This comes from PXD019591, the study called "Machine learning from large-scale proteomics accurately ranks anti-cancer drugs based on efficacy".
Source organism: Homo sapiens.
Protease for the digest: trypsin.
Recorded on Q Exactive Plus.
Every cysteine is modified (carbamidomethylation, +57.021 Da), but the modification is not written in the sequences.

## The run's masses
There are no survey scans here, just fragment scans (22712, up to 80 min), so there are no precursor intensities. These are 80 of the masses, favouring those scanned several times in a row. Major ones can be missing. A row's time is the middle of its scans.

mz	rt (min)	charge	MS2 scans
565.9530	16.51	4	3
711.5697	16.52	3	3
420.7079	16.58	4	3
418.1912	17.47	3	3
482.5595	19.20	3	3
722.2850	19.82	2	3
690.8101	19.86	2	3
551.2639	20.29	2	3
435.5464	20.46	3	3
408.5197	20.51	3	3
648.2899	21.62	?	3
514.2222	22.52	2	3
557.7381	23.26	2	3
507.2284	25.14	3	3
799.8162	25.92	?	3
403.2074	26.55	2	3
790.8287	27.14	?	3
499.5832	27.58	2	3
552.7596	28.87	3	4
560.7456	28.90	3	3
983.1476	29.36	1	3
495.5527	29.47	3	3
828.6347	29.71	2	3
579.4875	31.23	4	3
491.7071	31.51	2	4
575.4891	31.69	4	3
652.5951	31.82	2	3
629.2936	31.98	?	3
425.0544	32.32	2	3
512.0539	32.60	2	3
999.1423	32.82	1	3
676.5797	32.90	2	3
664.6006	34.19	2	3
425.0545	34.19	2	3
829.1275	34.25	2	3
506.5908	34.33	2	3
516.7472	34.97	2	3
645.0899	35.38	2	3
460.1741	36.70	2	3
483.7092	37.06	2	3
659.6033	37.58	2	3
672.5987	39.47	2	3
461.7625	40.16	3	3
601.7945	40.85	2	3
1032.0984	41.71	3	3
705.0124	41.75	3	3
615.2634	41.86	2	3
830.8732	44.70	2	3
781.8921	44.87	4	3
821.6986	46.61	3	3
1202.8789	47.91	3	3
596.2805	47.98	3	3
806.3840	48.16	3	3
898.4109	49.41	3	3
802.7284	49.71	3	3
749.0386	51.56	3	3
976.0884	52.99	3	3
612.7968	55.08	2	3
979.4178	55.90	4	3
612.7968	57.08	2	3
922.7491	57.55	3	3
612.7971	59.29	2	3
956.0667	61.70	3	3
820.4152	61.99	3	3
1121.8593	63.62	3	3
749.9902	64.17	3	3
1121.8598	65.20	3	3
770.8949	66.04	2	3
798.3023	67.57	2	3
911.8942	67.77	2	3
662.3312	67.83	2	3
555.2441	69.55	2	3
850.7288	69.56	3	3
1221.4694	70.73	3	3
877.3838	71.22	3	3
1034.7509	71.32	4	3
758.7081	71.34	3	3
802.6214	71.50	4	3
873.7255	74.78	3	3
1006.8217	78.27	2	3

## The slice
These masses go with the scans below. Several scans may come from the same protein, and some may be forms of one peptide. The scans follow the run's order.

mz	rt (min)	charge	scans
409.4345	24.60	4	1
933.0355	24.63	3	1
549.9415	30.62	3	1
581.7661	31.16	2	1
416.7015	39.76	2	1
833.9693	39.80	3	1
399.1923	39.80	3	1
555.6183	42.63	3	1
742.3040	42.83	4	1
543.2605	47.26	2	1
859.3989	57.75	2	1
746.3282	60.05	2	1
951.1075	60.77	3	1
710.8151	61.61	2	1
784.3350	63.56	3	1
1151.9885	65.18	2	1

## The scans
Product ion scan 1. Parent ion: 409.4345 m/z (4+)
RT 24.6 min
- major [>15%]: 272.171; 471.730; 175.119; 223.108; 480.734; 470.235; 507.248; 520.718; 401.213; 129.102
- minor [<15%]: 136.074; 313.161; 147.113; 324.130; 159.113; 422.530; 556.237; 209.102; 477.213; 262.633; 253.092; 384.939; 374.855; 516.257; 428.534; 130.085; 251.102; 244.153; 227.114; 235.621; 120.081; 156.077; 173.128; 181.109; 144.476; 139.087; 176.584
Assignment: SRS(+79.97)PNRFDAHDPR
Probability correct: 0.90
Other possibilities: S(+79.97)RSPNRFDAHDPR (0.10)
These differ only in where the modification sits.
Protein: Msx2-interacting protein (SPEN, Q96T58)
Annotation (first sequence): 175.119 (y1), 272.171 (y2), 262.633 (y4++), 507.248 (y8++), 520.718 (b8++), 556.237 (b9++), 227.114 (b2-NH3), 313.161 (b3-H3PO4), 471.730 (b8-H3PO4++), 384.939 (parent-H3PO4++++), 181.109 (internal AH-CO), 209.102 (internal AH), 253.092 (internal HD), 324.130 (internal DAH), 120.081 (imm F)

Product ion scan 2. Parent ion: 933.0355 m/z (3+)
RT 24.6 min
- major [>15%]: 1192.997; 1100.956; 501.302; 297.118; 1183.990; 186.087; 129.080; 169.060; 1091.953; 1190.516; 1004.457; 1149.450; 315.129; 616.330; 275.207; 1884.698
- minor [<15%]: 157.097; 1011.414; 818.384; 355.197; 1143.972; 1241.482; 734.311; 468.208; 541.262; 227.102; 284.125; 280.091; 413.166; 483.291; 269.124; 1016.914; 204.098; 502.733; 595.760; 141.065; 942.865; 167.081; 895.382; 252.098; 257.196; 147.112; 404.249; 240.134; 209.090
Assignment: EGQPSPADEKGNDS(+79.97)DGEGESDDPEKK
Probability correct: 0.90
Protein: Vacuolar protein sorting-associated protein 4B (VPS4B, O75351)
Annotation: 147.112 (y1), 275.207 (y2), 404.249 (y3), 501.302 (y4), 616.330 (y5), 818.384 (y7), 1004.457 (y9), 502.733 (y9++), 1190.516 (y11), 595.760 (y11++), 315.129 (b3), 257.196 (y2-H2O), 483.291 (y4-H2O), 1016.914 (y19-H3PO4++), 1100.956 (y21-H3PO4++), 1192.997 (y23-H3PO4++), 169.060 (b2-H2O), 297.118 (b3-H2O), 186.087 (internal GQ), 209.090 (internal PE-H2O), 227.102 (internal PE), 284.125 (internal PAD), 355.197 (internal PEK), 413.166 (internal PADE), 468.208 (internal PSPAD), 541.262 (internal PADEK)

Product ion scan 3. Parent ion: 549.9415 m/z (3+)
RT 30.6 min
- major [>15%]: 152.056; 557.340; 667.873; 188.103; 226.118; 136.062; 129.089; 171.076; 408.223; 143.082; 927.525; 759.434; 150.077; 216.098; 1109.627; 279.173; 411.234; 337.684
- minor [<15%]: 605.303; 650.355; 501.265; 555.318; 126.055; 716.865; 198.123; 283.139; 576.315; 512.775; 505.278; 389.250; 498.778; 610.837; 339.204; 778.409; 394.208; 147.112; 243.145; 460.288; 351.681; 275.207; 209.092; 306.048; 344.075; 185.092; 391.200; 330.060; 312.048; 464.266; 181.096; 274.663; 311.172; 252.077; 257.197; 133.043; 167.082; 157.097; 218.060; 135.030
Assignment: NTPQLS(+79.97)PATTPANKK
Probability correct: 0.99
Protein: GTPase-activating protein and VPS9 domain-containing protein 1 (GAPVD1, Q14C86)
Annotation: 147.112 (y1), 275.207 (y2), 389.250 (y3), 460.288 (y4), 557.340 (y5), 279.173 (y5++), 759.434 (y7), 927.525 (y9), 464.266 (y9++), 716.865 (y13++), 216.098 (b2), 257.197 (y2-H2O), 498.778 (y10-H3PO4++), 1109.627 (y11-H3PO4), 555.318 (y11-H3PO4++), 667.873 (y13-H3PO4++), 188.103 (a2), 283.139 (internal PAN), 339.204 (internal PQL), 411.234 (internal PANK)

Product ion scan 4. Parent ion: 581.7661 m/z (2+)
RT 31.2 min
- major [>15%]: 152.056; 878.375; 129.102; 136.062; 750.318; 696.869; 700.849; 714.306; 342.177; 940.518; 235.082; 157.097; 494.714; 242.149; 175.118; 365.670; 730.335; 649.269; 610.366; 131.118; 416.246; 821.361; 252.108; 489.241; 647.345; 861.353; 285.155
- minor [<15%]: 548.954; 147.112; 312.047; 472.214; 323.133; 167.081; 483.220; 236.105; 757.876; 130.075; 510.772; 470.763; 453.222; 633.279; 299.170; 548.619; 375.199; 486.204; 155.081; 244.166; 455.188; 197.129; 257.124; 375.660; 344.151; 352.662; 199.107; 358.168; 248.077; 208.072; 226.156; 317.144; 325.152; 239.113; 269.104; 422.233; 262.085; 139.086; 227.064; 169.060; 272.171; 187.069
Assignment: (+43.01)-LQGATCNNNK
Probability correct: 0.90
Protein: Cytoplasmic dynein 1 heavy chain 1 (DYNC1H1, Q14204)
Annotation: 147.112 (y1), 375.199 (y3), 489.241 (y4), 649.269 (y5), 750.318 (y6), 375.660 (y6++), 821.361 (y7), 878.375 (y8), 157.097 (b1), 285.155 (b2), 342.177 (b3), 358.168 (y3-NH3), 472.214 (y4-NH3), 861.353 (y8-NH3), 494.714 (y9-H2O++), 325.152 (b3-NH3), 129.102 (a1), 257.124 (internal QGA)

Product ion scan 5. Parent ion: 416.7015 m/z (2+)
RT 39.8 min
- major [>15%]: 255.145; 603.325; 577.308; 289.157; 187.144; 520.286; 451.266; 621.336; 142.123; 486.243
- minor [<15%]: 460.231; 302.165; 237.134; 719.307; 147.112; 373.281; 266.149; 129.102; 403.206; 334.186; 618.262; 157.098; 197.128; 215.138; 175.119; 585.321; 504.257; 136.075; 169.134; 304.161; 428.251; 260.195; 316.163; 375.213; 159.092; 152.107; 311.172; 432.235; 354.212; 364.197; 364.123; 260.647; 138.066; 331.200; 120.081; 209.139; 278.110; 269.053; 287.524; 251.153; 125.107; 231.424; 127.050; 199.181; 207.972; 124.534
Assignment: ITS(+79.97)PVHV
Probability correct: 0.99
Protein: Nuclear factor of activated T-cells, cytoplasmic 1 (NFATC1, O95644)
Annotation: 255.145 (y2), 354.212 (y3), 451.266 (y4), 618.262 (y5), 719.307 (y6), 215.138 (b2), 237.134 (y2-H2O), 520.286 (y5-H3PO4), 260.647 (y5-H3PO4++), 621.336 (y6-H3PO4), 311.172 (y6-H3PO4++), 197.128 (b2-H2O), 364.123 (b3-H2O), 187.144 (a2), 269.053 (internal TS(+79.97)), 334.186 (internal PVH)

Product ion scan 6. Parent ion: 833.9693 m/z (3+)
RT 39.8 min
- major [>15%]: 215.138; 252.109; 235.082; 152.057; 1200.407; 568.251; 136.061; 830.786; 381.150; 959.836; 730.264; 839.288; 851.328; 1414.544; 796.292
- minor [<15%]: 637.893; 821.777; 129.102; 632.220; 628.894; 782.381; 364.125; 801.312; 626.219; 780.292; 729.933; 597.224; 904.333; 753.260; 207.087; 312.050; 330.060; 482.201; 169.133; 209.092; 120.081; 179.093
Assignment: NHETDGGS(+79.97)AHGDDDDDGPHFEPV
Probability correct: 0.98
Protein: E3 SUMO-protein ligase RanBP2 (RANBP2, P49792)
Annotation: 215.138 (y2), 782.381 (y7), 1414.544 (y13), 252.109 (b2), 381.150 (b3), 482.201 (b4), 597.224 (b5), 235.082 (b2-NH3), 364.125 (b3-NH3), 780.292 (b8-H3PO4), 851.328 (b9-H3PO4), 753.260 (b15-H3PO4++), 839.288 (b17-H3PO4++), 801.312 (parent-H3PO4+++), 120.081 (imm F)

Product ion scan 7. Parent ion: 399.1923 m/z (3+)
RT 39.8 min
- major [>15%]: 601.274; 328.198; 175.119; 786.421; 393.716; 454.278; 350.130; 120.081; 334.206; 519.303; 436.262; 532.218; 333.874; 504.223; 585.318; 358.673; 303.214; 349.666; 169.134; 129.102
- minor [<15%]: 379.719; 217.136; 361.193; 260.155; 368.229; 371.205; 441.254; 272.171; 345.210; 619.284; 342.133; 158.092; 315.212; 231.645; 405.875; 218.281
Assignment: no reliable match

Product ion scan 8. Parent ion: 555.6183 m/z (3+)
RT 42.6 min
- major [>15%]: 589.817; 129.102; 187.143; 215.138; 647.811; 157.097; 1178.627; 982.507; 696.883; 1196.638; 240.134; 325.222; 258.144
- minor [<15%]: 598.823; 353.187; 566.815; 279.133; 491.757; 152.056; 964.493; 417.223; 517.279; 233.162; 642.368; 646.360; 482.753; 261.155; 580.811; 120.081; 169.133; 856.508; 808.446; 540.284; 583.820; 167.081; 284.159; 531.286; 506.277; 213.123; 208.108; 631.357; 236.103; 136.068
Assignment: GVTIPYRPKPSSS(+79.97)PV
Probability correct: 0.80
Other possibilities: GVTIPYRPKPSS(+79.97)SPV (0.05)
These differ only in where the modification sits.
Protein: Poly(rC)-binding protein 2 (PCBP2, Q15366)
Annotation (first sequence): 215.138 (y2), 647.811 (y11++), 157.097 (b2), 258.144 (b3), 284.159 (y3-H3PO4), 1196.638 (y11-H3PO4), 598.823 (y11-H3PO4++), 240.134 (b3-H2O), 129.102 (a2), 417.223 (internal PYR), 642.368 (internal PYRPK)

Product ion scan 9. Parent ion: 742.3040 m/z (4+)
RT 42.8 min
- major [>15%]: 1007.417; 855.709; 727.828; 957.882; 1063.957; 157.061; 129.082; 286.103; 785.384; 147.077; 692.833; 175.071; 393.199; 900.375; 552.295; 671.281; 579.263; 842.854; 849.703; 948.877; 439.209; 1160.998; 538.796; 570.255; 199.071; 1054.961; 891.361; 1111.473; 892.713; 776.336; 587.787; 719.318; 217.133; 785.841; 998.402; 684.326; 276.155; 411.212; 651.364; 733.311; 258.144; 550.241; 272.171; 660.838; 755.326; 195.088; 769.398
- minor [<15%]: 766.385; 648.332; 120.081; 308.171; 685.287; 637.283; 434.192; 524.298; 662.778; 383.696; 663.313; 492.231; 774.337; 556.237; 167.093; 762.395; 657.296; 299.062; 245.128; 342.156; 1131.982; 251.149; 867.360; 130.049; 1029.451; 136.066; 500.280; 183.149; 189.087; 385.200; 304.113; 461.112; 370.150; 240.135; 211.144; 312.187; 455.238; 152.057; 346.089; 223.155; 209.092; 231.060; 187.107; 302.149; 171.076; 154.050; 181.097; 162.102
Assignment: SSEPFGHLVDDDDIS(+79.97)DQEDHRSEEK
Probability correct: 0.99
Protein: EARP and GARP complex-interacting protein 1 (EIPR1, Q53HC9)
Annotation: 276.155 (y2), 492.231 (y4), 648.332 (y5), 785.384 (y6), 393.199 (y6++), 1029.451 (y8), 579.263 (y9++), 175.071 (b2), 304.113 (b3), 258.144 (y2-H2O), 570.255 (y9-H2O++), 671.281 (y11-H3PO4++), 727.828 (y12-H3PO4++), 842.854 (y14-H3PO4++), 900.375 (y15-H3PO4++), 957.882 (y16-H3PO4++), 1007.417 (y17-H3PO4++), 1063.957 (y18-H3PO4++), 1160.998 (y20-H3PO4++), 157.061 (b2-H2O), 286.103 (b3-H2O), 755.326 (b14-H2O++), 147.077 (a2), 167.093 (internal GH-CO), 195.088 (internal GH), 217.133 (internal PF-CO), 223.155 (internal HL-CO), 231.060 (internal DD), 245.128 (internal PF), 251.149 (internal HL), 302.149 (internal PFG), 308.171 (internal GHL), 342.156 (internal FGH), 346.089 (internal DDD), 439.209 (internal PFGH), 455.238 (internal FGHL), 461.112 (internal DDDD), 552.295 (internal PFGHL), 651.364 (internal PFGHLV), 120.081 (imm F)

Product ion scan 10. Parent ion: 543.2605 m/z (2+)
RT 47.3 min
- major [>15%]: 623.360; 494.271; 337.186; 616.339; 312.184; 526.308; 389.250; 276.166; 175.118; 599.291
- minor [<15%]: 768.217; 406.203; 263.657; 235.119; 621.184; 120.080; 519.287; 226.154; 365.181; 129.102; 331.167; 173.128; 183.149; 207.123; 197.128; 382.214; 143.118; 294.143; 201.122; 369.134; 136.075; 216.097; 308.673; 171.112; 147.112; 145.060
Assignment: (-17.03)-QLS(+79.97)APHITR
Probability correct: 0.99
Protein: Protein FAM83G (FAM83G, A6ND36)
Annotation: 175.118 (y1), 276.166 (y2), 389.250 (y3), 526.308 (y4), 263.657 (y4++), 623.360 (y5), 312.184 (y5++), 382.214 (y7-H3PO4++), 294.143 (b3-H3PO4), 365.181 (b4-H3PO4), 599.291 (b6-H3PO4), 197.128 (a2), 494.271 (parent-H3PO4++), 207.123 (internal PH-CO), 235.119 (internal PH)

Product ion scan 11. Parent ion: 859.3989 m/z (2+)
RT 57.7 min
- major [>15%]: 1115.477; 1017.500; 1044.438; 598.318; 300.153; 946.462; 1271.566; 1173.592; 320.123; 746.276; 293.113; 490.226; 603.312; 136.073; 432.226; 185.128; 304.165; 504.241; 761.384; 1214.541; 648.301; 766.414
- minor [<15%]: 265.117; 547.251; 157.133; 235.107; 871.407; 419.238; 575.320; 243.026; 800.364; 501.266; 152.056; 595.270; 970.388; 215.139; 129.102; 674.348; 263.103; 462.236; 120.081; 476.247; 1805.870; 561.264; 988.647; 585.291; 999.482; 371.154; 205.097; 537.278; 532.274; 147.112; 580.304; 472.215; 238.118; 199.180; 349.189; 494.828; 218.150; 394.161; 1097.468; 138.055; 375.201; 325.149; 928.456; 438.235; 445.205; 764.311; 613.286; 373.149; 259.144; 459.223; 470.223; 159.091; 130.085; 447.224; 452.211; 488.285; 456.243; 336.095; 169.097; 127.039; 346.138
Assignment: LADFGVAGQLTDT(+79.97)MAK
Probability correct: 0.98
Protein: Serine/threonine-protein kinase 4 (STK4, Q13043) (or a close relative)
Annotation: 147.112 (y1), 218.150 (y2), 349.189 (y3), 746.276 (y6), 1044.438 (y9), 1115.477 (y10), 1214.541 (y11), 1271.566 (y12), 185.128 (b2), 300.153 (b3), 447.224 (b4), 504.241 (b5), 603.312 (b6), 674.348 (b7), 129.102 (y1-H2O), 130.085 (y1-NH3), 432.226 (y4-H3PO4), 547.251 (y5-H3PO4), 648.301 (y6-H3PO4), 761.384 (y7-H3PO4), 970.388 (y8-NH3), 946.462 (y9-H3PO4), 1017.500 (y10-H3PO4), 1097.468 (y10-H2O), 1173.592 (y12-H3PO4), 157.133 (a2), 476.247 (a5), 575.320 (a6), 205.097 (internal FG), 215.139 (internal LT), 235.107 (internal DF-CO), 263.103 (internal DF), 304.165 (internal FGV), 320.123 (internal DFG), 375.201 (internal FGVA), 120.081 (imm F)

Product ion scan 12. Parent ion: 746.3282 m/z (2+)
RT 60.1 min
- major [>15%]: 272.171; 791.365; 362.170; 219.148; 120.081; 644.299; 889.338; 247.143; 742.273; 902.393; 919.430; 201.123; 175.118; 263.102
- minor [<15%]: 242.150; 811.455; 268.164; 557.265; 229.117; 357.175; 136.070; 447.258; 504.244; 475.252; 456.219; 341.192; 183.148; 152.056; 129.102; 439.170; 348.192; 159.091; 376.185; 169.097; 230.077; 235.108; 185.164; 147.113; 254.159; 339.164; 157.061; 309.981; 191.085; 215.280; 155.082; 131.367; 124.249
Assignment: VFDLQFSTDS(+79.97)PR
Probability correct: 0.99
Protein: Condensin complex subunit 2 (NCAPH, Q15003)
Annotation: 175.118 (y1), 272.171 (y2), 439.170 (y3), 742.273 (y6), 889.338 (y7), 247.143 (b2), 362.170 (b3), 475.252 (b4), 254.159 (y2-H2O), 341.192 (y3-H3PO4), 456.219 (y4-H3PO4), 557.265 (y5-H3PO4), 644.299 (y6-H3PO4), 791.365 (y7-H3PO4), 919.430 (y8-H3PO4), 219.148 (a2), 447.258 (a4), 201.123 (internal DL-CO), 229.117 (internal DL), 235.108 (internal FS), 242.150 (internal LQ), 263.102 (internal FD), 357.175 (internal DLQ), 376.185 (internal FDL), 504.244 (internal FDLQ), 120.081 (imm F)

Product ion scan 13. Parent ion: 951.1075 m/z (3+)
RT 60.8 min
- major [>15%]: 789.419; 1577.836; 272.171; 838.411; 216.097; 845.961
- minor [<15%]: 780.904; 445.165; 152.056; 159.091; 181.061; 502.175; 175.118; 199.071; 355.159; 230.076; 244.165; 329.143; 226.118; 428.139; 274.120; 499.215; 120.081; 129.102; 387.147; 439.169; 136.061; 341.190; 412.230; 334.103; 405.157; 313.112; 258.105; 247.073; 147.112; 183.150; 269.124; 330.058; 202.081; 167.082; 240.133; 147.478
Assignment: SQNDVDMSWIPQETLNQINKAS(+79.97)PR
Probability correct: 0.90
Protein: Translocon-associated protein subunit alpha (SSR1, P43307)
Annotation: 175.118 (y1), 272.171 (y2), 439.169 (y3), 838.411 (y14++), 216.097 (b2), 445.165 (b4), 341.190 (y3-H3PO4), 412.230 (y4-H3PO4), 1577.836 (y14-H3PO4), 789.419 (y14-H3PO4++), 845.961 (y15-H3PO4++), 199.071 (b2-NH3), 313.112 (b3-NH3), 428.139 (b4-NH3), 202.081 (internal ND-CO), 226.118 (internal PQ), 230.076 (internal ND), 247.073 (internal DM), 258.105 (internal QE), 274.120 (internal SW), 329.143 (internal NDV), 334.103 (internal DMS), 355.159 (internal PQE), 387.147 (internal MSW-H2O), 405.157 (internal MSW), 159.091 (imm W)

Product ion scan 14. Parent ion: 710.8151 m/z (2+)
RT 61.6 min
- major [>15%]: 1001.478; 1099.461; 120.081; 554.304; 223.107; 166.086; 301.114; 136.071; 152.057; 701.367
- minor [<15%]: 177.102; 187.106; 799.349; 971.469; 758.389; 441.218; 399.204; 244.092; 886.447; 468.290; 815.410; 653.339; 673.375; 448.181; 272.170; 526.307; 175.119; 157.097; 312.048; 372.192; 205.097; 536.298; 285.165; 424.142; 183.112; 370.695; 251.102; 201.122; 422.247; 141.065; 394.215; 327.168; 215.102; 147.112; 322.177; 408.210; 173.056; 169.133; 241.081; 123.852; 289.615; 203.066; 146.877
Assignment: RQSS(+79.97)IFGGADVGF
Probability correct: 0.85
Other possibilities: RQS(+79.97)SIFGGADVGF (0.15)
These differ only in where the modification sits.
Protein: UV radiation resistance-associated gene protein (UVRAG, Q9P2Y5)
Annotation (first sequence): 166.086 (y1), 223.107 (y2), 322.177 (y3), 285.165 (b2), 799.349 (b6), 1099.461 (b10), 205.097 (y2-H2O), 441.218 (b4-H3PO4), 554.304 (b5-H3PO4), 701.367 (b6-H3PO4), 758.389 (b7-H3PO4), 815.410 (b8-H3PO4), 408.210 (b8-H3PO4++), 886.447 (b9-H3PO4), 1001.478 (b10-H3PO4), 157.097 (internal VG), 187.106 (internal DV-CO), 215.102 (internal DV), 244.092 (internal GAD), 301.114 (internal GGAD), 120.081 (imm F)

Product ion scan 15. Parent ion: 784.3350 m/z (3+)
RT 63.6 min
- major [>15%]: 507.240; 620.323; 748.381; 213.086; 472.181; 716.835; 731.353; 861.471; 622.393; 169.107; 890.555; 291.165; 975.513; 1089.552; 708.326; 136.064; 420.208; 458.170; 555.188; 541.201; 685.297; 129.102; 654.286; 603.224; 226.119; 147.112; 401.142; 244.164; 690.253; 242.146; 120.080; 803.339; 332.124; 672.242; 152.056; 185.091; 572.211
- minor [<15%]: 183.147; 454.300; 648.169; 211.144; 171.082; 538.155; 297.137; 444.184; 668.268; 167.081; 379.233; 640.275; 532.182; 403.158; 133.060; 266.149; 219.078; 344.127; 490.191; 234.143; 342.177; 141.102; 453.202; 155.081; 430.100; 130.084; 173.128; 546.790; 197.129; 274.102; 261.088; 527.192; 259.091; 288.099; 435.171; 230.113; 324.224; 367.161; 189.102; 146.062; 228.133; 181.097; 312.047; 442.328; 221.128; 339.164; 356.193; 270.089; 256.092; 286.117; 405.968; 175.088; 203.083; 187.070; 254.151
Assignment: MSS(+79.97)FDASLPDMNNLQISEGSK
Probability correct: 0.60
Other possibilities: MSSFDAS(+79.97)LPDMNNLQISEGSK (0.35); MS(+79.97)SFDASLPDMNNLQISEGSK (0.05)
These differ only in where the modification sits.
Protein: Protein furry homolog (FRY, Q5TBA9)
Annotation (first sequence): 147.112 (y1), 234.143 (y2), 291.165 (y3), 420.208 (y4), 507.240 (y5), 620.323 (y6), 748.381 (y7), 861.471 (y8), 975.513 (y9), 1089.552 (y10), 716.835 (y13++), 219.078 (b2), 648.169 (b5), 129.102 (y1-H2O), 130.084 (y1-NH3), 731.353 (y7-NH3), 708.326 (y13-NH3++), 288.099 (b3-H3PO4), 435.171 (b4-H3PO4), 183.147 (internal LP-CO), 185.091 (internal PD-CO), 187.070 (internal DA), 211.144 (internal LP), 213.086 (internal PD), 228.133 (internal NL), 256.092 (internal DAS-H2O), 274.102 (internal DAS), 342.177 (internal NNL), 344.127 (internal PDM), 356.193 (internal NLQ), 430.100 (internal S(+79.97)FD), 458.170 (internal PDMN), 572.211 (internal PDMNN), 685.297 (internal PDMNNL), 120.080 (imm F)

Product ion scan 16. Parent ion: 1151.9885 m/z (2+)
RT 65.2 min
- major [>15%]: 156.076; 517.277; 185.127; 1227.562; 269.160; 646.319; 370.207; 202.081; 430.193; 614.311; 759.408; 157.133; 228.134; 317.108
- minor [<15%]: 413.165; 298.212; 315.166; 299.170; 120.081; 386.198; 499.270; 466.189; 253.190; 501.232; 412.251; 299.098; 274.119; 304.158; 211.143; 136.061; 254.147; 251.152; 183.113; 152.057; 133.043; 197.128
Assignment: LAINSDLCCSS(+79.97)QDLEFTLH
Probability correct: 0.55
Other possibilities: LAINSDLCCS(+79.97)SQDLEFTLH (0.45)
These differ only in where the modification sits.
Protein: Protein phosphatase 1 regulatory subunit 3D (PPP1R3D, O95685)
Annotation (first sequence): 156.076 (y1), 269.160 (y2), 370.207 (y3), 517.277 (y4), 646.319 (y5), 759.408 (y6), 185.127 (b2), 298.212 (b3), 412.251 (b4), 614.311 (b6), 251.152 (y2-H2O), 499.270 (y4-H2O), 157.133 (a2), 202.081 (internal NS), 228.134 (internal IN), 274.119 (internal LC), 299.098 (internal NSD-H2O), 299.170 (internal AIN), 315.166 (internal INS), 317.108 (internal NSD), 430.193 (internal INSD), 120.081 (imm F), 133.043 (imm C(cam))

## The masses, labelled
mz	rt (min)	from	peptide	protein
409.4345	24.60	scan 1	SRS(+79.97)PNRFDAHDPR (site uncertain)	SPEN
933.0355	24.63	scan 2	EGQPSPADEKGNDS(+79.97)DGEGESDDPEKK	VPS4B
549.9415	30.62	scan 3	NTPQLS(+79.97)PATTPANKK	GAPVD1
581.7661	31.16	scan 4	(+43.01)-LQGATCNNNK	DYNC1H1
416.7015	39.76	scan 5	ITS(+79.97)PVHV	NFATC1
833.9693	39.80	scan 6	NHETDGGS(+79.97)AHGDDDDDGPHFEPV	RANBP2
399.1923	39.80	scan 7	not assigned	-
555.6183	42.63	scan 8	GVTIPYRPKPSSS(+79.97)PV (site uncertain)	PCBP2
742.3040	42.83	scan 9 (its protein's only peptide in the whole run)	SSEPFGHLVDDDDIS(+79.97)DQEDHRSEEK	EIPR1 (rests on one peptide)
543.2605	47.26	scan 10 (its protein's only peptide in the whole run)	(-17.03)-QLS(+79.97)APHITR	FAM83G (rests on one peptide)
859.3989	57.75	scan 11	LADFGVAGQLTDT(+79.97)MAK	STK4 (or a close relative)
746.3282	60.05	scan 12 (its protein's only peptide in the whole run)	VFDLQFSTDS(+79.97)PR	NCAPH (rests on one peptide)
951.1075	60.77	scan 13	SQNDVDMSWIPQETLNQINKAS(+79.97)PR	SSR1
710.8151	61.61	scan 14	RQSS(+79.97)IFGGADVGF (site uncertain)	UVRAG
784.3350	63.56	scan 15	MSS(+79.97)FDASLPDMNNLQISEGSK (site uncertain)	FRY
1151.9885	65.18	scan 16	LAINSDLCCSS(+79.97)QDLEFTLH (site uncertain)	PPP1R3D